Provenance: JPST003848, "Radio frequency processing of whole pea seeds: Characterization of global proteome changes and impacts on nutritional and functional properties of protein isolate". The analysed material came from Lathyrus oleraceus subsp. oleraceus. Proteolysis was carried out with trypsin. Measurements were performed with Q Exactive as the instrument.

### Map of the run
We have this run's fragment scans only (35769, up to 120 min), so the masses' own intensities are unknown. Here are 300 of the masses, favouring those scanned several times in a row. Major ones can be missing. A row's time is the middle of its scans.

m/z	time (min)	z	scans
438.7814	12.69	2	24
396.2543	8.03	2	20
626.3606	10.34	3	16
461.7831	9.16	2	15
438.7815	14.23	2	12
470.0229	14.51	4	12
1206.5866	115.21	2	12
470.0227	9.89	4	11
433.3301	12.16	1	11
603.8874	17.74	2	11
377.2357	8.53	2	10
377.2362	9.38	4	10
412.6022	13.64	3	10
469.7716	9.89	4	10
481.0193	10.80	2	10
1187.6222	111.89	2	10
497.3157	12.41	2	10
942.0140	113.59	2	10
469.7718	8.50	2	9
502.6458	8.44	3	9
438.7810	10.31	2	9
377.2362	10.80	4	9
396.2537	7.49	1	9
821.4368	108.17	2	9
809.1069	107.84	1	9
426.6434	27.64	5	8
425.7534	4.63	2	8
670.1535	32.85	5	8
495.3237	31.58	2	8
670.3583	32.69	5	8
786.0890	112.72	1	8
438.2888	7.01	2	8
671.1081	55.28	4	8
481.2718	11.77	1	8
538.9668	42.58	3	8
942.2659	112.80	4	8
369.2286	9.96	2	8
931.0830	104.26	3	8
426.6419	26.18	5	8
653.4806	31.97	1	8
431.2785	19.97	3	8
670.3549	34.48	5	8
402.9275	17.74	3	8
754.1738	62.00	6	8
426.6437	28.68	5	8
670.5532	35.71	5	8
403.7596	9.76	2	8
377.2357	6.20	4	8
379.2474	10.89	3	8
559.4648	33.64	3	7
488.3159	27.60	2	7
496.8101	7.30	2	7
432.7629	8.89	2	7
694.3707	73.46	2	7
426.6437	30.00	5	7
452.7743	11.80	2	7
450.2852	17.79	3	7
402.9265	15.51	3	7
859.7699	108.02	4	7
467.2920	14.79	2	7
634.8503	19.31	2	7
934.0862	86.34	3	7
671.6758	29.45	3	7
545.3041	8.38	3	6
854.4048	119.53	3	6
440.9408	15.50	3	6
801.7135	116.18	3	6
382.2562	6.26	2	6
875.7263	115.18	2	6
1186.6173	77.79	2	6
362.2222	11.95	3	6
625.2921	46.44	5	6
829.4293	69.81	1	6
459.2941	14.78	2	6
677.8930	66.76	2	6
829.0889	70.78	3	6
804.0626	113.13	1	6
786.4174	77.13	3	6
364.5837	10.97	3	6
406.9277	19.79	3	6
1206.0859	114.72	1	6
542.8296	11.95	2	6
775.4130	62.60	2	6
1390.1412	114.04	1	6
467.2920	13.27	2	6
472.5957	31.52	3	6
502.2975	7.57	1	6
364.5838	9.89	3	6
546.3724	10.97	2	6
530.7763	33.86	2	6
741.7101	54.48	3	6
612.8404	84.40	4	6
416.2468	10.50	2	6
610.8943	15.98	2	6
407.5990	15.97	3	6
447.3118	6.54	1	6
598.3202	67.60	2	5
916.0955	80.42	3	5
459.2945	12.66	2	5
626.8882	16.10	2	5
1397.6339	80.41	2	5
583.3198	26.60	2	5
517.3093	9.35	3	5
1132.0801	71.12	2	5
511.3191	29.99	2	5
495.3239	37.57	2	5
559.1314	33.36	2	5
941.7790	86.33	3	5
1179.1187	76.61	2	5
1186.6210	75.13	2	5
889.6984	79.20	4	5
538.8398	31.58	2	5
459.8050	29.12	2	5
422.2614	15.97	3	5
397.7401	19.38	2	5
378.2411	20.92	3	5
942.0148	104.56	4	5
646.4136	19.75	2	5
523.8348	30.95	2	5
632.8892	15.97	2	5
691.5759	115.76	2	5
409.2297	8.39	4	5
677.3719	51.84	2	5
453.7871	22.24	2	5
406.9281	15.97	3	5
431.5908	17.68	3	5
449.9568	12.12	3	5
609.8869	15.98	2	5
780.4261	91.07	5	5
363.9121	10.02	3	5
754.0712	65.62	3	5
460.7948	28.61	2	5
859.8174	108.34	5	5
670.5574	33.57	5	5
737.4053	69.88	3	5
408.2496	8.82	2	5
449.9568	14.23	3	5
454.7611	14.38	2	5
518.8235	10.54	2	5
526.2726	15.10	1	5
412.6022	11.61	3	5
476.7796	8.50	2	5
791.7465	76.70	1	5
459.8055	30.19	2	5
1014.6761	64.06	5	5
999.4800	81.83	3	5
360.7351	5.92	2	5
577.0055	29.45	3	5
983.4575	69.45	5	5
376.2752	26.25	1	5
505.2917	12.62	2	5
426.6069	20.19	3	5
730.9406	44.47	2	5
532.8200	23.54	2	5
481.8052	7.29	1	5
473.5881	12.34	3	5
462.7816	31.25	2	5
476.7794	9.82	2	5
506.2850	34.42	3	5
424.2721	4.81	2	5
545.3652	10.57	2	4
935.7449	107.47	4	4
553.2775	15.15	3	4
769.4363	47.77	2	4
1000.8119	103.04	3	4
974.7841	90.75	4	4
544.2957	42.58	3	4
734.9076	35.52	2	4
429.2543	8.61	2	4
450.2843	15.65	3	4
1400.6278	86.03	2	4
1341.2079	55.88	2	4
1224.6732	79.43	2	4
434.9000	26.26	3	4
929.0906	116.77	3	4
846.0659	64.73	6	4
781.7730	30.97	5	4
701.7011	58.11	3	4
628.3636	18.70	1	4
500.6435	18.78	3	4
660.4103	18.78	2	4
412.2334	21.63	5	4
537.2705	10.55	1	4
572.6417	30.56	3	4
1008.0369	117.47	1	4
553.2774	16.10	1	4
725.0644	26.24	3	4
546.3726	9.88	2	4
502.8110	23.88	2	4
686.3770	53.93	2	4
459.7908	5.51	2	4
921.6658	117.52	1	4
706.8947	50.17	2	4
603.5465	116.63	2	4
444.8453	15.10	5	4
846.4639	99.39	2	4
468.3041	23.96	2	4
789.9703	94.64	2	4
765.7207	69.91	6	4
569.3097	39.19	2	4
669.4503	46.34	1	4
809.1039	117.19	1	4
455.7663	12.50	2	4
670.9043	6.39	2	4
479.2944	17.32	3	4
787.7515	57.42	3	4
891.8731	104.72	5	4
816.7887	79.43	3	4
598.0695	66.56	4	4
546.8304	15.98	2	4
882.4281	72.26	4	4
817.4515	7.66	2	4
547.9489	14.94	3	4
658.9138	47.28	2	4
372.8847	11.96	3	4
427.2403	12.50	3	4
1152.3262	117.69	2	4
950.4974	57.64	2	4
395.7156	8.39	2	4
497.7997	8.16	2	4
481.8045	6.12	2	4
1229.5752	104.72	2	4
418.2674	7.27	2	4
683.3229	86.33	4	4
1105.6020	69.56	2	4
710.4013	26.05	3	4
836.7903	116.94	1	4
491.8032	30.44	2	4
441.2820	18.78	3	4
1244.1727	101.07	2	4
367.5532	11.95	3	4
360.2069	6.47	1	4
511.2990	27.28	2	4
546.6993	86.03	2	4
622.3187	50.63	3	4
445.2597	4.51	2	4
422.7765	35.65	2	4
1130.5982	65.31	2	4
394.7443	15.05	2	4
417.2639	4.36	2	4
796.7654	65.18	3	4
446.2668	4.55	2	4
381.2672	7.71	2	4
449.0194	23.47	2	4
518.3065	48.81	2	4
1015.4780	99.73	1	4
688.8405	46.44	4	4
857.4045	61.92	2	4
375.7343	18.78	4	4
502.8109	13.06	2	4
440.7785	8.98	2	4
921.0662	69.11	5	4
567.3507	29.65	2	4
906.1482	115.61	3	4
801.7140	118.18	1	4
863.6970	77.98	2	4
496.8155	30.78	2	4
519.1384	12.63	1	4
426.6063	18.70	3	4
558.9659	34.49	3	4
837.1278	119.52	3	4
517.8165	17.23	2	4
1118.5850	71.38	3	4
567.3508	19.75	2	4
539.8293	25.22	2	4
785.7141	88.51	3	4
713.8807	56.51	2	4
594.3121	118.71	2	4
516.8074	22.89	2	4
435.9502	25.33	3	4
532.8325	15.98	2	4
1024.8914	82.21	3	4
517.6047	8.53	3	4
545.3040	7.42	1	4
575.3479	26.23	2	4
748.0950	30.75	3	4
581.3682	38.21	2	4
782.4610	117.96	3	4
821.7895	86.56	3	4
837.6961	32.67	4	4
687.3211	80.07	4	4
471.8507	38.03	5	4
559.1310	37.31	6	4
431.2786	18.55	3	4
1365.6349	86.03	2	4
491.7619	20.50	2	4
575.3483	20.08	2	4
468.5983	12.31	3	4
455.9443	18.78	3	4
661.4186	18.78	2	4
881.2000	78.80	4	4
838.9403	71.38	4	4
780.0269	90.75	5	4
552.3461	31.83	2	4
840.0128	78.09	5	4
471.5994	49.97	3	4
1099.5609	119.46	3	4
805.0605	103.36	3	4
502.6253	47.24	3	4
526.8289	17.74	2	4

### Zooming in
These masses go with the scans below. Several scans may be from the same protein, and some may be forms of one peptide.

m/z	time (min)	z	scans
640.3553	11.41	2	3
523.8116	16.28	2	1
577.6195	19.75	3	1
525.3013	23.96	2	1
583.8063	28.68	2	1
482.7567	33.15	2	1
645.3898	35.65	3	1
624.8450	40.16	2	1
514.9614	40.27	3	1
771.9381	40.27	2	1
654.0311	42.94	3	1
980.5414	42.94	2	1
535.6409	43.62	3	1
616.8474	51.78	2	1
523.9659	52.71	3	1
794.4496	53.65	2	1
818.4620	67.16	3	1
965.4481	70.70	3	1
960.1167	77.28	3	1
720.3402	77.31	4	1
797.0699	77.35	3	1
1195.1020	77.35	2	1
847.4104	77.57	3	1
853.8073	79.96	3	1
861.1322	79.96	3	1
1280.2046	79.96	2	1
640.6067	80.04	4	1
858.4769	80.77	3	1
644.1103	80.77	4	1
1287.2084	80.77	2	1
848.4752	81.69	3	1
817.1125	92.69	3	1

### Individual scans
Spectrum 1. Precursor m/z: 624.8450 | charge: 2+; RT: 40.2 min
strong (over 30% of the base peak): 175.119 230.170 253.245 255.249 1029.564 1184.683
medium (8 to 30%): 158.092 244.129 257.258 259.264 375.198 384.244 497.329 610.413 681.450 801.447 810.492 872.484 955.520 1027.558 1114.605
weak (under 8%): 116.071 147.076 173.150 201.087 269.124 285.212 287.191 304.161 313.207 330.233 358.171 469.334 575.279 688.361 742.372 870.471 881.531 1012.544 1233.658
Assignment: [TMT6plex]-M[Oxidation]ALLAEAER
ID confidence: 99%
Interpreted peaks: 158.09 = y1-17, 175.12 = y1, 230.17 = tag ion, 304.16 = y2, 358.17 = y3-17, 375.20 = y3, 384.24 = b2-64, 497.33 = b3-64, 575.28 = y5, 610.41 = b4-64, 681.45 = b5-64, 688.36 = y6, 801.45 = y7, 810.49 = b6-64, 872.48 = y8, 881.53 = b7-64

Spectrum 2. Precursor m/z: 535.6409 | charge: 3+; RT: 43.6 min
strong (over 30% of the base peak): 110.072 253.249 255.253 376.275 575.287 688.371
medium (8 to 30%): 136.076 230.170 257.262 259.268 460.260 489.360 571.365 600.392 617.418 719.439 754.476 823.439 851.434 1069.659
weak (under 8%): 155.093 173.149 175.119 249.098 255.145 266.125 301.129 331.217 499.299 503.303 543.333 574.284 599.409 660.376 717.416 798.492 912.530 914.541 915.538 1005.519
Assignment: [TMT6plex]-TEDLYHQLK[TMT6plex]
ID confidence: 99%
Interpreted peaks: 110.07 = imm(H), 136.08 = imm(Y), 230.17 = tag ion, 266.13 = int. HQ, 301.13 = int. YH, 331.22 = b1, 376.28 = y1, 460.26 = b2, 489.36 = y2, 575.29 = b3, 599.41 = y3-18, 600.39 = y3-17, 617.42 = y3, 660.38 = a4, 688.37 = b4, 754.48 = y4, 823.44 = a5, 851.43 = b5

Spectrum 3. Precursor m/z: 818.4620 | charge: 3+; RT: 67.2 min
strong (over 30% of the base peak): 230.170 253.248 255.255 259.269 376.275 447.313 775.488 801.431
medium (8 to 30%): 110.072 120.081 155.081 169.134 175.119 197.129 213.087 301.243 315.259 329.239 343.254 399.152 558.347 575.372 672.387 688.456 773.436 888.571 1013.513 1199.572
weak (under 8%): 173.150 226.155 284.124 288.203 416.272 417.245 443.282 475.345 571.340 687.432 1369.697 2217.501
Assignment: [TMT6plex]-VNAGTEPDADLGPVISIQAK[TMT6plex]
ID confidence: 99%
Interpreted peaks: 230.17 = tag ion, 284.12 = int. PDA, 301.24 = a1, 329.24 = b1, 376.28 = y1, 399.15 = int. PDAD, 443.28 = b2, 447.31 = y2, 558.35 = y3-17, 571.34 = b4, 575.37 = y3, 672.39 = b5, 688.46 = y4, 773.44 = a6, 775.49 = y5, 801.43 = b6, 888.57 = y6, 1013.51 = b8, 1199.57 = b10

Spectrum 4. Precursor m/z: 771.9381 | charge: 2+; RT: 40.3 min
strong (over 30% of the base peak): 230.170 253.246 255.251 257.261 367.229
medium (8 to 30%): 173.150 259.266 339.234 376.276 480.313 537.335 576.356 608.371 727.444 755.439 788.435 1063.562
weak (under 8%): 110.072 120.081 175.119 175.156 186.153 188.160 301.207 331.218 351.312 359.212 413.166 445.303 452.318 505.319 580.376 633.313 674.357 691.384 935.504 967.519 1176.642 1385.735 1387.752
Assignment: [TMT6plex]-HIGAFPDAEK[TMT6plex]
ID confidence: 99%
Interpreted peaks: 110.07 = imm(H), 120.08 = imm(F), 230.17 = tag ion, 339.23 = a1, 367.23 = b1, 376.28 = y1, 413.17 = int. PDAE, 452.32 = a2, 480.31 = b2, 505.32 = y2, 537.34 = b3, 576.36 = y3, 580.38 = a4, 608.37 = b4, 674.36 = y4-17, 691.38 = y4, 727.44 = a5, 755.44 = b5, 788.44 = y5, 935.50 = y6, 967.52 = b7, 1063.56 = y8, 1176.64 = y9

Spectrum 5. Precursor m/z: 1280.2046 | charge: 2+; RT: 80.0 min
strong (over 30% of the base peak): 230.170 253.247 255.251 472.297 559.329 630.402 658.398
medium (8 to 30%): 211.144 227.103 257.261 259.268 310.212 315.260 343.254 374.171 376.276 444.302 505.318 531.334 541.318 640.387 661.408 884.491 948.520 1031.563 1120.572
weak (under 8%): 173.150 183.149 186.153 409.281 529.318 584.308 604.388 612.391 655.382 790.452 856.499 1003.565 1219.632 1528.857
Assignment: [TMT6plex]-IESVPEFPLVVGDSAEGVEK[TMT6plex]
ID confidence: 99%
Interpreted peaks: 183.15 = int. PL-28, 211.14 = int. PL, 227.10 = int. PE, 230.17 = tag ion, 310.21 = int. PLV, 315.26 = a1, 343.25 = b1, 374.17 = int. PEF, 376.28 = y1, 409.28 = int. PLVV, 444.30 = a2, 472.30 = b2, 505.32 = y2, 531.33 = a3, 541.32 = b3-18, 559.33 = b3, 584.31 = int. PEFPL, 604.39 = y3, 630.40 = a4, 640.39 = b4-18, 658.40 = b4, 661.41 = y4, 790.45 = y5, 856.50 = a6, 884.49 = b6, 948.52 = y7, 1003.57 = a7, 1031.56 = b7, 1120.57 = y9, 1219.63 = y10

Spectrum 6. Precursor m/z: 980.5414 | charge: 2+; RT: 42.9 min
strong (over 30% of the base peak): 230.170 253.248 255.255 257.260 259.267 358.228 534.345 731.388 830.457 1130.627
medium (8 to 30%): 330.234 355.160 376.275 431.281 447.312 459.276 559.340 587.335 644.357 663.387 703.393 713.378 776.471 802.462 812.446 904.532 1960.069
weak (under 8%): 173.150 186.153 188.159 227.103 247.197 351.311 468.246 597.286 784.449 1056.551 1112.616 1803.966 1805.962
Assignment: [TMT6plex]-QTQGSVPEQLESAK[TMT6plex]
ID confidence: 99%
Interpreted peaks: 227.10 = int. PE, 230.17 = tag ion, 330.23 = a1, 355.16 = int. PEQ, 358.23 = b1, 376.28 = y1, 431.28 = a2, 447.31 = y2, 459.28 = b2, 468.25 = int. PEQL, 534.35 = y3, 559.34 = a3, 587.34 = b3, 597.29 = int. PEQLE, 644.36 = b4, 663.39 = y4, 703.39 = a5, 713.38 = b5-18, 731.39 = b5, 776.47 = y5, 802.46 = a6, 812.45 = b6-18, 830.46 = b6, 904.53 = y6, 1056.55 = b8, 1112.62 = y8-18, 1130.63 = y8, 1960.07 = prec

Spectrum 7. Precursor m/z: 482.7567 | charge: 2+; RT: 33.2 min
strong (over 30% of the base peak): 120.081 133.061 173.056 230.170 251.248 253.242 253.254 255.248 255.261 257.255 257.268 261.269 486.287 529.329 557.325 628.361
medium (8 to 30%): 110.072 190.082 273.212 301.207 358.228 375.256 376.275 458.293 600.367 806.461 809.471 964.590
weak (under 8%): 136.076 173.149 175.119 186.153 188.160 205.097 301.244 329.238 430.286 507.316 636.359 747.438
Assignment: [TMT6plex]-AGQAAFGN
ID confidence: 99%
Interpreted peaks: 120.08 = imm(F), 133.06 = y1, 173.06 = y2-17, 190.08 = y2, 230.17 = tag ion, 273.21 = a1, 301.21 = b1, 358.23 = b2, 458.29 = a3, 486.29 = b3, 529.33 = a4, 557.33 = b4, 600.37 = a5, 628.36 = b5

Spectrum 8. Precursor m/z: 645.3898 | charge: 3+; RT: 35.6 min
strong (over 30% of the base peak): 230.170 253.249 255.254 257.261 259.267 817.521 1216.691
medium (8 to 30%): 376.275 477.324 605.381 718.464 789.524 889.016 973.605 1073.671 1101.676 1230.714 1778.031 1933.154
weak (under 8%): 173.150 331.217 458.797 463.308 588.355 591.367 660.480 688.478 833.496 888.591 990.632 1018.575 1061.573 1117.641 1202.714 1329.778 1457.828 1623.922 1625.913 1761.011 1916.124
Assignment: [TMT6plex]-TK[TMT6plex]EVGQEIQSK[TMT6plex]
ID confidence: 99%
Interpreted peaks: 230.17 = tag ion, 331.22 = b1, 376.28 = y1, 458.80 = b4^2+, 463.31 = y2, 591.37 = y3, 660.48 = a2, 688.48 = b2, 789.52 = a3, 817.52 = b3, 833.50 = y5, 973.61 = b5, 1018.58 = y7, 1073.67 = a6, 1101.68 = b6, 1117.64 = y8, 1202.71 = a7, 1230.71 = b7

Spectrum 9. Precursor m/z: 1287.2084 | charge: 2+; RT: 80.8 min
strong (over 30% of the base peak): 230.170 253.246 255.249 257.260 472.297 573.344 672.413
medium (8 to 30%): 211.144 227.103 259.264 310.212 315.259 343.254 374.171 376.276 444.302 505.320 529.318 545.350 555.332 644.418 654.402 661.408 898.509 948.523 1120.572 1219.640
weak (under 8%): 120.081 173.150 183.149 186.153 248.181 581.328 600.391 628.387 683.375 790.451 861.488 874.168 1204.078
Assignment: [TMT6plex]-IETVPEFPLVVGDSAEGVEK[TMT6plex]
ID confidence: 99%
Interpreted peaks: 120.08 = imm(F), 183.15 = int. PL-28, 211.14 = int. PL, 227.10 = int. PE, 230.17 = tag ion, 310.21 = int. PLV, 315.26 = a1, 343.25 = b1, 374.17 = int. PEF, 376.28 = y1, 444.30 = a2, 472.30 = b2, 505.32 = y2, 545.35 = a3, 555.33 = b3-18, 573.34 = b3, 581.33 = int. PLVVGD, 644.42 = a4, 654.40 = b4-18, 661.41 = y4, 672.41 = b4, 683.38 = int. PEFPLV, 790.45 = y5, 861.49 = y6, 898.51 = b6, 948.52 = y7, 1120.57 = y9, 1219.64 = y10

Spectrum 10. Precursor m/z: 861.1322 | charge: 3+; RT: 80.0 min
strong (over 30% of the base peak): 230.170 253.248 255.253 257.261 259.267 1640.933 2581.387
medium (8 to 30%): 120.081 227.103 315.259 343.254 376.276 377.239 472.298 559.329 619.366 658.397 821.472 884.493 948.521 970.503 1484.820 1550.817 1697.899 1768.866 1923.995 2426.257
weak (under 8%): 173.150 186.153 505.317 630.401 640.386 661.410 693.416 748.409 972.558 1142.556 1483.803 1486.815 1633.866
Relative to scan 5, the neutral mass is about 21.98 Da heavier. Recurring here: scan 5's b2, b3, b4, b6, y1, y2, y4 and y7. Moved by the same mass: scan 5's y9 to 1142.56.
Assignment: [TMT6plex]-IESVPEFPLVVGDSAEGVEK[TMT6plex] with a sodium ion in place of a proton (+21.982 Da); the site is not settled
ID confidence: 90%
Interpreted peaks: 120.08 = imm(F), 230.17 = tag ion, 315.26 = a1, 343.25 = b1, 376.28 = y1, 472.30 = b2, 505.32 = y2, 559.33 = b3, 630.40 = a4, 640.39 = b4-18, 658.40 = b4, 661.41 = y4, 884.49 = b6, 948.52 = y7, 1142.56 = y9, 1550.82 = y13, 1633.87 = b13, 1697.90 = y14, 1924.00 = y16, 2581.39 = prec

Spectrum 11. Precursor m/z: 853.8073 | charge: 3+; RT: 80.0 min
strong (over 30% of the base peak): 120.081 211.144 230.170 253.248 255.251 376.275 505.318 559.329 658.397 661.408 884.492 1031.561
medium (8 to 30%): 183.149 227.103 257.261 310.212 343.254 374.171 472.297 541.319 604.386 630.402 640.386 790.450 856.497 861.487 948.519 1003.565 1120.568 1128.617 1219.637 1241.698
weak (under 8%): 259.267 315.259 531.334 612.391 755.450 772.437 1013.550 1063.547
Same neutral mass as scan 5, at another charge and at about the same time. Recurring here: scan 5's y1, y2, y3, y4, y5, y7, y9 and y10.
Assignment: [TMT6plex]-IESVPEFPLVVGDSAEGVEK[TMT6plex]
ID confidence: 99%
Interpreted peaks: 120.08 = imm(F), 183.15 = int. PL-28, 211.14 = int. PL, 227.10 = int. PE, 230.17 = tag ion, 310.21 = int. PLV, 315.26 = a1, 343.25 = b1, 374.17 = int. PEF, 376.28 = y1, 472.30 = b2, 505.32 = y2, 531.33 = a3, 541.32 = b3-18, 559.33 = b3, 604.39 = y3, 630.40 = a4, 640.39 = b4-18, 658.40 = b4, 661.41 = y4, 755.45 = b5, 772.44 = y5-18, 790.45 = y5, 856.50 = a6, 861.49 = y6, 884.49 = b6, 948.52 = y7, 1003.57 = a7, 1013.55 = b7-18, 1031.56 = b7, 1063.55 = y8, 1120.57 = y9, 1128.62 = b8, 1219.64 = y10, 1241.70 = b9

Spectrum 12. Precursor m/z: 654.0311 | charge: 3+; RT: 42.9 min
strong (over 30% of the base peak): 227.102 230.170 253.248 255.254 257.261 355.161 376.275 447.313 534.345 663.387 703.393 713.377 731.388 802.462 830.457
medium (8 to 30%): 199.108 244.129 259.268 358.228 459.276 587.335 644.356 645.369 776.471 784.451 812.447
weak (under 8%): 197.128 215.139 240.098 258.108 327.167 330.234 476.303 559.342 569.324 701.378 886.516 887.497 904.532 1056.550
Same neutral mass as scan 6, at another charge and at about the same time. The peaks in common include scan 6's b6, b8, y1, y2, y3, y4, y5 and y6.
Assignment: [TMT6plex]-QTQGSVPEQLESAK[TMT6plex]
ID confidence: 99%
Interpreted peaks: 197.13 = int. VP, 199.11 = int. PE-28, 227.10 = int. PE, 230.17 = tag ion, 240.10 = int. EQ-18, 244.13 = int. GSV, 258.11 = int. EQ, 330.23 = a1, 355.16 = int. PEQ, 358.23 = b1, 376.28 = y1, 447.31 = y2, 459.28 = b2, 534.35 = y3, 559.34 = a3, 569.32 = b3-18, 587.34 = b3, 644.36 = b4, 663.39 = y4, 703.39 = a5, 713.38 = b5-18, 731.39 = b5, 776.47 = y5, 802.46 = a6, 812.45 = b6-18, 830.46 = b6, 886.52 = y6-18, 887.50 = y6-17, 904.53 = y6, 1056.55 = b8

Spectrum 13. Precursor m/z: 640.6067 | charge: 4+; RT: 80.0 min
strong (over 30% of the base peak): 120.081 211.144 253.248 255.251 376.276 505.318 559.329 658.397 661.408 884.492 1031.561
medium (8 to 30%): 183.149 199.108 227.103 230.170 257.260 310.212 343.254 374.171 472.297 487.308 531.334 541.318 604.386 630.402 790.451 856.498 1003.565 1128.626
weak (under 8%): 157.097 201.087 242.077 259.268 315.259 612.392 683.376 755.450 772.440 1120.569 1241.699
The same neutral mass as scan 11, in a different charge state and at about the same time. Recurring here: scan 11's b7, b9, y1, y2, y3, y4, y5 and y9.
Assignment: [TMT6plex]-IESVPEFPLVVGDSAEGVEK[TMT6plex]
ID confidence: 99%
Interpreted peaks: 120.08 = imm(F), 157.10 = int. VG, 183.15 = int. PL-28, 199.11 = int. PE-28, 201.09 = int. AE, 211.14 = int. PL, 227.10 = int. PE, 230.17 = tag ion, 310.21 = int. PLV, 315.26 = a1, 343.25 = b1, 374.17 = int. PEF, 376.28 = y1, 472.30 = b2, 487.31 = y2-18, 505.32 = y2, 531.33 = a3, 541.32 = b3-18, 559.33 = b3, 604.39 = y3, 630.40 = a4, 658.40 = b4, 661.41 = y4, 683.38 = int. PEFPLV, 755.45 = b5, 772.44 = y5-18, 790.45 = y5, 856.50 = a6, 884.49 = b6, 1003.57 = a7, 1031.56 = b7, 1120.57 = y9, 1241.70 = b9

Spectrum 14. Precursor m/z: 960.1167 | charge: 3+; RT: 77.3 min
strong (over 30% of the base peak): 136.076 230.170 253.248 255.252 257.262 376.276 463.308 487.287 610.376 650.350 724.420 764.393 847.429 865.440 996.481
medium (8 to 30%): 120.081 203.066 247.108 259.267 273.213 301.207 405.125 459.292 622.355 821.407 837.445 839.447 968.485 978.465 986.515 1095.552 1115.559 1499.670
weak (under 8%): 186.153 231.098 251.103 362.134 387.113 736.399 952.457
Assignment: [TMT6plex]-AWYNTMVSDSDYTEFDNFSK[TMT6plex]
ID confidence: 99%
Interpreted peaks: 120.08 = imm(F), 136.08 = imm(Y), 203.07 = int. SD, 230.17 = tag ion, 231.10 = int. TE, 273.21 = a1, 301.21 = b1, 376.28 = y1, 405.13 = int. SDSD, 459.29 = a2, 463.31 = y2, 487.29 = b2, 610.38 = y3, 622.36 = a3, 650.35 = b3, 724.42 = y4, 736.40 = a4, 764.39 = b4, 837.45 = a5, 839.45 = y5, 847.43 = b5-18, 865.44 = b5, 968.49 = a6, 978.47 = b6-18, 986.52 = y6, 996.48 = b6, 1095.55 = b7, 1115.56 = y7, 1499.67 = b11

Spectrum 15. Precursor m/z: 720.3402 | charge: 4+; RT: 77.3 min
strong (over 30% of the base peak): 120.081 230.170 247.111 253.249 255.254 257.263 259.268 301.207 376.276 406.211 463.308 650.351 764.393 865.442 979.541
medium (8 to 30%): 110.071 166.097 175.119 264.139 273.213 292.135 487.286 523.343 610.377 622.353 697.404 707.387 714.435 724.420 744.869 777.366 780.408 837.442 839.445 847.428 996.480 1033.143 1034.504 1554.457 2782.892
The same neutral mass as scan 14, in a different charge state and at about the same time. The peaks in common include scan 14's b4, b5, b6, y1, y2, y3, y4 and y5.
Assignment: [TMT6plex]-AWYNTMVSDSDYTEFDNFSK[TMT6plex]
ID confidence: 99%
Interpreted peaks: 120.08 = imm(F), 230.17 = tag ion, 273.21 = a1, 301.21 = b1, 376.28 = y1, 463.31 = y2, 487.29 = b2, 610.38 = y3, 622.35 = a3, 650.35 = b3, 707.39 = y4-17, 724.42 = y4, 764.39 = b4, 837.44 = a5, 839.45 = y5, 847.43 = b5-18, 865.44 = b5, 996.48 = b6

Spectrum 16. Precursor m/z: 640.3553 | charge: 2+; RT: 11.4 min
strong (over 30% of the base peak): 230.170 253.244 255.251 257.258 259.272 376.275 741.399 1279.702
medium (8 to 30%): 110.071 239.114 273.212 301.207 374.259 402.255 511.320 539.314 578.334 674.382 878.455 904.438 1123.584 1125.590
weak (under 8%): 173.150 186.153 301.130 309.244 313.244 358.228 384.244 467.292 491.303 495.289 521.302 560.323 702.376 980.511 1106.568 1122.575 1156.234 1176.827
Assignment: [TMT6plex]-ATHYSDK[TMT6plex]
ID confidence: 99%
Interpreted peaks: 110.07 = imm(H), 230.17 = tag ion, 273.21 = a1, 301.21 = b1, 374.26 = a2, 376.28 = y1, 384.24 = b2-18, 402.26 = b2, 491.30 = y2, 511.32 = a3, 521.30 = b3-18, 539.31 = b3, 560.32 = y3-18, 578.33 = y3, 674.38 = a4, 702.38 = b4, 741.40 = y4, 878.46 = y5, 904.44 = b6, 1279.70 = prec

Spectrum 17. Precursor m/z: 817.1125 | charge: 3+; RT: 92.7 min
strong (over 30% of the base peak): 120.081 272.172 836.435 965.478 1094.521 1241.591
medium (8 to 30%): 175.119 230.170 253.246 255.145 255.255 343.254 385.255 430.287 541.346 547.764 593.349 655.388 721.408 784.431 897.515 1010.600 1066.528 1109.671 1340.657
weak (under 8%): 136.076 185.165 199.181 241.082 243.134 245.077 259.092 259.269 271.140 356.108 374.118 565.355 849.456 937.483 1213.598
Assignment: [TMT6plex]-LSYQDEEFVVLLENGVIPR
ID confidence: 99%
Interpreted peaks: 120.08 = imm(F), 136.08 = imm(Y), 175.12 = y1, 230.17 = tag ion, 241.08 = int. EE-18, 243.13 = int. LE, 245.08 = int. DE, 255.15 = y2-17, 259.09 = int. EE, 271.14 = int. NGV, 272.17 = y2, 343.25 = b1, 356.11 = int. DEE-18, 374.12 = int. DEE, 385.26 = y3, 430.29 = b2, 541.35 = y5, 565.36 = a3, 593.35 = b3, 655.39 = y6, 721.41 = b4, 784.43 = y7, 836.44 = b5, 897.52 = y8, 937.48 = a6, 965.48 = b6, 1010.60 = y9, 1066.53 = a7, 1094.52 = b7, 1109.67 = y10, 1213.60 = a8, 1241.59 = b8, 1340.66 = b9

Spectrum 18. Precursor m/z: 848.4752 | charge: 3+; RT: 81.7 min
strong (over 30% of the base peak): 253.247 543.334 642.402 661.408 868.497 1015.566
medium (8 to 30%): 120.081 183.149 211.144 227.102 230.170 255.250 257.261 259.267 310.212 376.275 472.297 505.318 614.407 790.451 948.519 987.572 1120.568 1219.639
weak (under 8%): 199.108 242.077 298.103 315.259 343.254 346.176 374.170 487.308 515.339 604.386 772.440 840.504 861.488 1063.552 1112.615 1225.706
Assignment: [TMT6plex]-IEAVPEFPLVVGDSAEGVEK[TMT6plex]
ID confidence: 99%
Interpreted peaks: 120.08 = imm(F), 183.15 = int. PL-28, 199.11 = int. PE-28, 211.14 = int. PL, 227.10 = int. PE, 230.17 = tag ion, 310.21 = int. PLV, 315.26 = a1, 343.25 = b1, 374.17 = int. PEF, 376.28 = y1, 472.30 = b2, 487.31 = y2-18, 505.32 = y2, 515.34 = a3, 543.33 = b3, 604.39 = y3, 614.41 = a4, 642.40 = b4, 661.41 = y4, 772.44 = y5-18, 790.45 = y5, 840.50 = a6, 861.49 = y6, 868.50 = b6, 948.52 = y7, 987.57 = a7, 1015.57 = b7, 1063.55 = y8, 1112.62 = b8, 1120.57 = y9, 1219.64 = y10, 1225.71 = b9

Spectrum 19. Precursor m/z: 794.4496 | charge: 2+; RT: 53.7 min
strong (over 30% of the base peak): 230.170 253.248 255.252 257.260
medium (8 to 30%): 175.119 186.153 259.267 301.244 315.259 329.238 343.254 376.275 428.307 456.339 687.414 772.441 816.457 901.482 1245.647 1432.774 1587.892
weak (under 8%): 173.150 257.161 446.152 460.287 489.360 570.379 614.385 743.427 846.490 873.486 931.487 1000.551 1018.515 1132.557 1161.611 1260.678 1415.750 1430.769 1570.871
Assignment: [TMT6plex]-IINSDEVQSVVR
ID confidence: 99%
Interpreted peaks: 175.12 = y1, 230.17 = tag ion, 257.16 = y2-17, 315.26 = a1, 343.25 = b1, 446.15 = int. NSDE, 456.34 = b2, 460.29 = y4, 570.38 = b3, 687.41 = y6, 772.44 = b5, 816.46 = y7, 873.49 = a6, 901.48 = b6, 931.49 = y8, 1000.55 = b7, 1018.52 = y9, 1132.56 = y10, 1245.65 = y11, 1587.89 = prec

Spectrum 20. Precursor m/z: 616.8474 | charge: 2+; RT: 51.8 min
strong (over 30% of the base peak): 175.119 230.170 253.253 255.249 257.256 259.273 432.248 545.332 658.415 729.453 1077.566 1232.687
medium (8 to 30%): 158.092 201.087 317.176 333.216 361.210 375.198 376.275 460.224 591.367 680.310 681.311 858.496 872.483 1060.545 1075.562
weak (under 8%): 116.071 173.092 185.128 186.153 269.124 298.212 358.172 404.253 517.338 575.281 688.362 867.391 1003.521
Relative to scan 1, the neutral mass is about 16.00 Da lighter. The peaks in common include that scan's y1, y3, y5, y6 and y8.
Assignment: [TMT6plex]-MALLAEAER
ID confidence: 99%
Interpreted peaks: 158.09 = y1-17, 175.12 = y1, 230.17 = tag ion, 298.21 = int. ALL, 333.22 = a1, 358.17 = y3-17, 361.21 = b1, 375.20 = y3, 404.25 = a2, 432.25 = b2, 517.34 = a3, 545.33 = b3, 575.28 = y5, 658.42 = b4, 688.36 = y6, 729.45 = b5, 858.50 = b6, 872.48 = y8, 1232.69 = prec

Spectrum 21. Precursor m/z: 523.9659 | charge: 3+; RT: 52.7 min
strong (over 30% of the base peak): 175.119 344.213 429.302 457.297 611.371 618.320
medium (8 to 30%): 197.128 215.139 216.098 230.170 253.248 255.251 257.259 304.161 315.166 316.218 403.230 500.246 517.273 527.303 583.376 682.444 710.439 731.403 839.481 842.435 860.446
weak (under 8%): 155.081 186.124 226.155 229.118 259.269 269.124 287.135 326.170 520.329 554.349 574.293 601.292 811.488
Assignment: [TMT6plex]-NIPGVEITNVER
ID confidence: 99%
Interpreted peaks: 155.08 = int. PG, 175.12 = y1, 197.13 = int. IT-18, 215.14 = int. IT, 216.10 = int. TN, 229.12 = int. VE, 230.17 = tag ion, 287.14 = y2-17, 304.16 = y2, 315.17 = int. TNV, 316.22 = a1, 344.21 = b1, 403.23 = y3, 429.30 = a2, 457.30 = b2, 500.25 = y4-17, 517.27 = y4, 554.35 = b3, 583.38 = a4, 601.29 = y5-17, 611.37 = b4, 618.32 = y5, 682.44 = a5, 710.44 = b5, 731.40 = y6, 811.49 = a6, 839.48 = b6, 842.44 = y7-18, 860.45 = y7

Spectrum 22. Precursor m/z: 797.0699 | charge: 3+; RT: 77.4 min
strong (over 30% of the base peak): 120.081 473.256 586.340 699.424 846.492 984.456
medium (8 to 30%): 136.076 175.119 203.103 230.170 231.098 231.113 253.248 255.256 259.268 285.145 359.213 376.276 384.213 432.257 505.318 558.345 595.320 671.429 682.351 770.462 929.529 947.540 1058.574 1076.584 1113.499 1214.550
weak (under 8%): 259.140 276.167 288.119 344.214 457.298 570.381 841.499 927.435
Assignment: [TMT6plex]-ENLLFTEVTEGMNSYGVTR
ID confidence: 99%
Interpreted peaks: 120.08 = imm(F), 136.08 = imm(Y), 175.12 = y1, 203.10 = int. TE-28, 230.17 = tag ion, 231.10 = int. TE, 259.14 = y2-17, 276.17 = y2, 288.12 = int. TEG, 359.21 = b1, 432.26 = y4, 473.26 = b2, 558.35 = a3, 586.34 = b3, 595.32 = y5, 671.43 = a4, 682.35 = y6, 699.42 = b4, 846.49 = b5, 927.44 = y8, 929.53 = b6-18, 947.54 = b6, 984.46 = y9, 1058.57 = b7-18, 1076.58 = b7, 1113.50 = y10, 1214.55 = y11

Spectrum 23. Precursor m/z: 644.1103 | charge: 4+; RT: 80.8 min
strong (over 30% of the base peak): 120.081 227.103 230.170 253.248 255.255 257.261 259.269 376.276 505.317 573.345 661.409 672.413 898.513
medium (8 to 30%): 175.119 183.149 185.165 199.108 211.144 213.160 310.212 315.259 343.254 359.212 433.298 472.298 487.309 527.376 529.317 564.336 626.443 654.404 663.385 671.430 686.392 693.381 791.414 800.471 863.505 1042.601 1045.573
Same neutral mass as scan 9, in a different charge state and at about the same time. The peaks in common include scan 9's b1, b2, b3, b4, b6, y1, y2 and y4.
Assignment: [TMT6plex]-IETVPEFPLVVGDSAEGVEK[TMT6plex]
ID confidence: 90%
Interpreted peaks: 120.08 = imm(F), 183.15 = int. PL-28, 185.17 = int. LV-28, 199.11 = int. PE-28, 211.14 = int. PL, 213.16 = int. LV, 227.10 = int. PE, 230.17 = tag ion, 310.21 = int. PLV, 315.26 = a1, 343.25 = b1, 376.28 = y1, 472.30 = b2, 487.31 = y2-18, 505.32 = y2, 573.35 = b3, 654.40 = b4-18, 661.41 = y4, 672.41 = b4, 898.51 = b6, 1045.57 = b7
Likely interfering peptide: [TMT6plex]-TLLNELEVVEGMK[TMT6plex], charge 3, m/z 645.04; its peaks: 564.34 = y3, 671.43 = b4, 693.38 = y4, 800.47 = b5, 1042.60 = b7

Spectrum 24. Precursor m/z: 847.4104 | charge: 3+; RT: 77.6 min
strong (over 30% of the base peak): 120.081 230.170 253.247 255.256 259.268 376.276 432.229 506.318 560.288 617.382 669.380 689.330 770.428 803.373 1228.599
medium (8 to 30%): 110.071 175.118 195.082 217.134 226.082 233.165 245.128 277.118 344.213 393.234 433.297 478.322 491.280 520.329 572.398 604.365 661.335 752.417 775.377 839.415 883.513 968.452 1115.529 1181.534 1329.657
Assignment: [+229.1629]-YIYTIDDDC[+45.9877]FVANDPSGK[+229.1629]
ID confidence: 90%
Interpreted peaks: 120.08 = imm(F), 230.17 = tag ion, 376.28 = y1, 393.23 = b1, 433.30 = y2, 478.32 = a2, 506.32 = b2, 520.33 = y3, 617.38 = y4, 669.38 = b3, 752.42 = b4-18, 770.43 = b4, 883.51 = b5, 1228.60 = b8

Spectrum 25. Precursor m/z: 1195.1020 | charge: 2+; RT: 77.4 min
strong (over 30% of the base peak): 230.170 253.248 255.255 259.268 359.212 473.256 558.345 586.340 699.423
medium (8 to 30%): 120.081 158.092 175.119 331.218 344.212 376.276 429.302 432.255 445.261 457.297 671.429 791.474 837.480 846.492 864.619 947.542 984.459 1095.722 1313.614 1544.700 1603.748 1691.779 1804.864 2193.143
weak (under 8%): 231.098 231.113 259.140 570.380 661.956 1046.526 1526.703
The same neutral mass as scan 22, at another charge and at about the same time. The peaks in common include that scan's b2, b3, b4, b5, b6, y1, y4 and y9.
Assignment: [TMT6plex]-ENLLFTEVTEGMNSYGVTR
ID confidence: 99%
Interpreted peaks: 120.08 = imm(F), 158.09 = y1-17, 175.12 = y1, 230.17 = tag ion, 231.10 = int. TE, 259.14 = y2-17, 331.22 = a1, 359.21 = b1, 432.26 = y4, 445.26 = a2, 473.26 = b2, 558.35 = a3, 586.34 = b3, 671.43 = a4, 699.42 = b4, 846.49 = b5, 947.54 = b6, 984.46 = y9, 1313.61 = y12

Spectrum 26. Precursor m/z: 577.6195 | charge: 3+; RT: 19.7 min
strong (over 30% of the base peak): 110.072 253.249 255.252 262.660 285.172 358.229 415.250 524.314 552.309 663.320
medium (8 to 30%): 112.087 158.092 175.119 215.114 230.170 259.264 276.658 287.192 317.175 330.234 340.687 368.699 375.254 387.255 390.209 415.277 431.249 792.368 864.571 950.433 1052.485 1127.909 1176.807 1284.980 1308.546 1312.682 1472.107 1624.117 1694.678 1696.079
Assignment: [TMT6plex]-GAGHQTSAESWGTGR
ID confidence: 99%
Interpreted peaks: 110.07 = imm(H), 112.09 = imm(R-17), 158.09 = y1-17, 175.12 = y1, 215.11 = y2-17, 230.17 = tag ion, 276.66 = b4^2+, 287.19 = b1, 330.23 = a2, 340.69 = b5^2+, 358.23 = b2, 387.26 = a3, 390.21 = y4, 415.25 = b3, 524.31 = a4, 552.31 = b4, 663.32 = y6, 792.37 = y7, 950.43 = y9

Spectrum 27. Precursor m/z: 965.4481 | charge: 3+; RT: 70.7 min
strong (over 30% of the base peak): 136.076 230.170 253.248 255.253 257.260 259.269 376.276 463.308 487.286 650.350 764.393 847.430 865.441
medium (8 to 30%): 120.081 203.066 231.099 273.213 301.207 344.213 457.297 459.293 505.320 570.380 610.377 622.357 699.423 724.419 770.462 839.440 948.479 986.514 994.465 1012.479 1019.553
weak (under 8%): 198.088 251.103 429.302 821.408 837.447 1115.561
Relative to scan 15, the neutral mass is about 15.99 Da heavier. Recurring here: that scan's b3, b4, b5, y1, y2, y3, y4 and y5. Moved by the same mass: that scan's b6 to 1012.48.
Assignment: [TMT6plex]-AWYNTM[Oxidation]VSDSDYTEFDNFSK[TMT6plex]
ID confidence: 99%
Interpreted peaks: 120.08 = imm(F), 136.08 = imm(Y), 203.07 = int. SD, 230.17 = tag ion, 231.10 = int. TE, 273.21 = a1, 301.21 = b1, 376.28 = y1, 459.29 = a2, 463.31 = y2, 487.29 = b2, 610.38 = y3, 622.36 = a3, 650.35 = b3, 724.42 = y4, 764.39 = b4, 837.45 = a5, 839.44 = y5, 847.43 = b5-18, 865.44 = b5, 948.48 = b6-64, 986.51 = y6, 994.47 = b6-18, 1012.48 = b6, 1115.56 = y7

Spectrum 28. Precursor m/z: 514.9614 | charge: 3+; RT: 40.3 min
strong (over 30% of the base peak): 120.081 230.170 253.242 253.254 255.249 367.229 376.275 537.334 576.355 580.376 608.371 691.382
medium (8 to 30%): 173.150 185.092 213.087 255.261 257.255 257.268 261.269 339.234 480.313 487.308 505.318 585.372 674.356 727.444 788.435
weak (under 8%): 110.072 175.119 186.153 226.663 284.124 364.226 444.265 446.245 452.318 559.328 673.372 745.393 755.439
Same neutral mass as scan 4, in a different charge state and at about the same time. Recurring here: scan 4's b3, b4, b5, y1, y2, y3, y4 and y5.
Assignment: [TMT6plex]-HIGAFPDAEK[TMT6plex]
ID confidence: 99%
Interpreted peaks: 110.07 = imm(H), 120.08 = imm(F), 185.09 = int. PD-28, 213.09 = int. PD, 230.17 = tag ion, 284.12 = int. PDA, 339.23 = a1, 367.23 = b1, 376.28 = y1, 452.32 = a2, 480.31 = b2, 487.31 = y2-18, 505.32 = y2, 537.33 = b3, 559.33 = y3-17, 576.36 = y3, 580.38 = a4, 608.37 = b4, 673.37 = y4-18, 674.36 = y4-17, 691.38 = y4, 727.44 = a5, 755.44 = b5, 788.44 = y5

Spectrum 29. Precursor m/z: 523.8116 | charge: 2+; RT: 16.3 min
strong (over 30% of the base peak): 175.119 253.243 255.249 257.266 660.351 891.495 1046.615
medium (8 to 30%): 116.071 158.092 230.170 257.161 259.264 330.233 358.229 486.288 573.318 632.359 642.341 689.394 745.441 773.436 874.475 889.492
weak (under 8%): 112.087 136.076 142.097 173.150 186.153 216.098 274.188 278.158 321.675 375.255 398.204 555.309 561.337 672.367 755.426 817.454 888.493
Assignment: [TMT6plex]-QQSSIVR
ID confidence: 99%
Interpreted peaks: 112.09 = imm(R-17), 158.09 = y1-17, 175.12 = y1, 230.17 = tag ion, 257.16 = y2-17, 274.19 = y2, 330.23 = a1, 358.23 = b1, 486.29 = b2, 555.31 = b3-18, 561.34 = y5, 573.32 = b3, 632.36 = a4, 642.34 = b4-18, 660.35 = b4, 672.37 = y6-17, 689.39 = y6, 745.44 = a5, 755.43 = b5-18, 773.44 = b5, 1046.62 = prec

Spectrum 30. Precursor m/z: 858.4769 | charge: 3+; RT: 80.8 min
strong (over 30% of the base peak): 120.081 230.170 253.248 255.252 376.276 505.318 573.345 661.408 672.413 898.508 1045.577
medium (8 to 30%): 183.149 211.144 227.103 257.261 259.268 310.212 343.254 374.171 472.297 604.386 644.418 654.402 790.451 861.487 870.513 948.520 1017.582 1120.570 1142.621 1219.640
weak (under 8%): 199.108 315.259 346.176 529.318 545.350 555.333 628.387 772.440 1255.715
Same neutral mass as scan 23, in a different charge state and at about the same time. Recurring here: scan 23's b2, b3, b4, b6, b7, y1, y2 and y4.
Assignment: [TMT6plex]-IETVPEFPLVVGDSAEGVEK[TMT6plex]
ID confidence: 99%
Interpreted peaks: 120.08 = imm(F), 183.15 = int. PL-28, 199.11 = int. PE-28, 211.14 = int. PL, 227.10 = int. PE, 230.17 = tag ion, 310.21 = int. PLV, 315.26 = a1, 343.25 = b1, 374.17 = int. PEF, 376.28 = y1, 472.30 = b2, 505.32 = y2, 545.35 = a3, 555.33 = b3-18, 573.35 = b3, 604.39 = y3, 644.42 = a4, 654.40 = b4-18, 661.41 = y4, 672.41 = b4, 772.44 = y5-18, 790.45 = y5, 861.49 = y6, 870.51 = a6, 898.51 = b6, 948.52 = y7, 1017.58 = a7, 1045.58 = b7, 1120.57 = y9, 1142.62 = b8, 1219.64 = y10, 1255.72 = b9

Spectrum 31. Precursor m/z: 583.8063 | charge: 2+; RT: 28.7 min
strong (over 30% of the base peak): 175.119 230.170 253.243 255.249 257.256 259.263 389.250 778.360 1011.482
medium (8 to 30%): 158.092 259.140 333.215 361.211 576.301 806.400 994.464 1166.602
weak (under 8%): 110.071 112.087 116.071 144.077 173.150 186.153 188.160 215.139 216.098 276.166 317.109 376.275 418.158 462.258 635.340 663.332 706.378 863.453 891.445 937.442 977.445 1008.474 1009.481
Assignment: [TMT6plex]-MTNSDLTR
ID confidence: 99%
Interpreted peaks: 112.09 = imm(R-17), 158.09 = y1-17, 175.12 = y1, 230.17 = tag ion, 259.14 = y2-17, 276.17 = y2, 317.11 = int. NSD, 333.22 = a1, 361.21 = b1, 389.25 = y3, 418.16 = int. TNSD, 462.26 = b2, 576.30 = b3, 635.34 = a4, 663.33 = b4, 778.36 = b5, 806.40 = y7, 863.45 = a6, 891.45 = b6, 1166.60 = prec

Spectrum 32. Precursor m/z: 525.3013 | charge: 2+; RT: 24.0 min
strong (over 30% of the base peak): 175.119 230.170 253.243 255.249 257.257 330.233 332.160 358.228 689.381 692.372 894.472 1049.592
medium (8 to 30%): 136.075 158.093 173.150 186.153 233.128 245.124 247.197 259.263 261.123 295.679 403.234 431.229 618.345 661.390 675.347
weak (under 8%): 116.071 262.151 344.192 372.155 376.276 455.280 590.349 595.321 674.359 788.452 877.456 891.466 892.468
Assignment: [TMT6plex]-QPYAVSR
ID confidence: 99%
Interpreted peaks: 136.08 = imm(Y), 158.09 = y1-17, 175.12 = y1, 230.17 = tag ion, 245.12 = y2-17, 262.15 = y2, 330.23 = a1, 332.16 = int. PYA, 344.19 = y3-17, 358.23 = b1, 431.23 = int. PYAV, 455.28 = b2, 590.35 = a3, 595.32 = y5, 618.35 = b3, 661.39 = a4, 674.36 = y6-18, 675.35 = y6-17, 689.38 = b4, 692.37 = y6, 788.45 = b5, 1049.59 = prec

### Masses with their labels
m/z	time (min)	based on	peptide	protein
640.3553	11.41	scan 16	[TMT6plex]-ATHYSDK[TMT6plex]	Oleosin (A0A9D4Y0S6)
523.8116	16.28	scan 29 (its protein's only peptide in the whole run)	[TMT6plex]-QQSSIVR	Ribosomal protein L15 (A0A9D4WQ37) (rests on one peptide)
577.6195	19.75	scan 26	[TMT6plex]-GAGHQTSAESWGTGR	a variant or close relative of 60S ribosomal protein L4 (A0A9D4W4E5)
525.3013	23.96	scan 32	[TMT6plex]-QPYAVSR	60S ribosomal protein L4 (A0A9D4W4E5)
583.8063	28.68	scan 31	[TMT6plex]-MTNSDLTR	60S ribosomal protein L4 (A0A9D4W4E5)
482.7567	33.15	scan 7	[TMT6plex]-AGQAAFGN	60S ribosomal protein L4 (A0A9D4W4E5)
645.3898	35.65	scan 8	[TMT6plex]-TK[TMT6plex]EVGQEIQSK[TMT6plex]	Oleosin (A0A9D4Y0S6)
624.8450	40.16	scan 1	[TMT6plex]-M[Oxidation]ALLAEAER	60S ribosomal protein L4 (A0A9D4W4E5)
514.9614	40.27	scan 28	[TMT6plex]-HIGAFPDAEK[TMT6plex]	60S ribosomal protein L4 (A0A9D4W4E5)
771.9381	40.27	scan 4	[TMT6plex]-HIGAFPDAEK[TMT6plex]	60S ribosomal protein L4 (A0A9D4W4E5)
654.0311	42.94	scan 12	[TMT6plex]-QTQGSVPEQLESAK[TMT6plex]	Oleosin (A0A9D4Y0S6)
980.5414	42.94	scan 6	[TMT6plex]-QTQGSVPEQLESAK[TMT6plex]	Oleosin (A0A9D4Y0S6)
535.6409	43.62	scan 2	[TMT6plex]-TEDLYHQLK[TMT6plex]	Probable N-acetyl-gamma-glutamyl-phosphate reductase, chloroplastic (A0A9D5A921)
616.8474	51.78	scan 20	[TMT6plex]-MALLAEAER	60S ribosomal protein L4 (A0A9D4W4E5)
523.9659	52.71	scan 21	[TMT6plex]-NIPGVEITNVER	60S ribosomal protein L4 (A0A9D4W4E5)
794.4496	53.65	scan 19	[TMT6plex]-IINSDEVQSVVR	60S ribosomal protein L4 (A0A9D4W4E5)
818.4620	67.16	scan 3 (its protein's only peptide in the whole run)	[TMT6plex]-VNAGTEPDADLGPVISIQAK[TMT6plex]	methylmalonate-semialdehyde dehydrogenase (CoA acylating) (A0A9D5BQX5) (rests on one peptide)
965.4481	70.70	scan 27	[TMT6plex]-AWYNTM[Oxidation]VSDSDYTEFDNFSK[TMT6plex]	60S ribosomal protein L4 (A0A9D4W4E5)
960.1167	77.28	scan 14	[TMT6plex]-AWYNTMVSDSDYTEFDNFSK[TMT6plex]	60S ribosomal protein L4 (A0A9D4W4E5)
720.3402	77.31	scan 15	[TMT6plex]-AWYNTMVSDSDYTEFDNFSK[TMT6plex]	60S ribosomal protein L4 (A0A9D4W4E5)
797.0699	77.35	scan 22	[TMT6plex]-ENLLFTEVTEGMNSYGVTR	Probable N-acetyl-gamma-glutamyl-phosphate reductase, chloroplastic (A0A9D5A921)
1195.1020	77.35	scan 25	[TMT6plex]-ENLLFTEVTEGMNSYGVTR	Probable N-acetyl-gamma-glutamyl-phosphate reductase, chloroplastic (A0A9D5A921)
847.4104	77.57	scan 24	[+229.1629]-YIYTIDDDC[+45.9877]FVANDPSGK[+229.1629]	UDP-arabinopyranose mutase (A0A9D4Y4X1)
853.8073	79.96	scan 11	[TMT6plex]-IESVPEFPLVVGDSAEGVEK[TMT6plex]	60S ribosomal protein L4 (A0A9D4W4E5)
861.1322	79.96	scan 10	[TMT6plex]-IESVPEFPLVVGDSAEGVEK[TMT6plex] with a sodium ion in place of a proton (+21.982 Da); the site is not settled	60S ribosomal protein L4 (A0A9D4W4E5)
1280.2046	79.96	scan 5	[TMT6plex]-IESVPEFPLVVGDSAEGVEK[TMT6plex]	60S ribosomal protein L4 (A0A9D4W4E5)
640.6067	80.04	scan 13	[TMT6plex]-IESVPEFPLVVGDSAEGVEK[TMT6plex]	60S ribosomal protein L4 (A0A9D4W4E5)
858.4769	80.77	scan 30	[TMT6plex]-IETVPEFPLVVGDSAEGVEK[TMT6plex]	a variant or close relative of 60S ribosomal protein L4 (A0A9D4W4E5)
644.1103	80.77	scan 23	[TMT6plex]-IETVPEFPLVVGDSAEGVEK[TMT6plex]	a variant or close relative of 60S ribosomal protein L4 (A0A9D4W4E5)
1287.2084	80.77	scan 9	[TMT6plex]-IETVPEFPLVVGDSAEGVEK[TMT6plex]	a variant or close relative of 60S ribosomal protein L4 (A0A9D4W4E5)
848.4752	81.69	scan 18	[TMT6plex]-IEAVPEFPLVVGDSAEGVEK[TMT6plex]	a variant or close relative of 60S ribosomal protein L4 (A0A9D4W4E5)
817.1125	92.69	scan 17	[TMT6plex]-LSYQDEEFVVLLENGVIPR	Probable N-acetyl-gamma-glutamyl-phosphate reductase, chloroplastic (A0A9D5A921)

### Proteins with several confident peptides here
- Scans 1, 4, 5, 7, 9, 10, 11, 13, 14, 15, 18, 19, 20, 21, 23, 26, 27, 28, 30, 31 and 32: 12 peptides of 60S ribosomal protein L4 (KIW84_061902, A0A9D4W4E5) or of its close relatives.
- Scans 2, 17, 22 and 25: 3 peptides of Probable N-acetyl-gamma-glutamyl-phosphate reductase, chloroplastic (KIW84_063014, A0A9D5A921). These scans cover residues 257-275 and 323-350 of its 413 residues.
- Scans 6, 8, 12 and 16: 3 peptides of Oleosin (KIW84_035287, A0A9D4Y0S6). These scans cover residues 53-59, 145-158 and 179-189 of its 201 residues.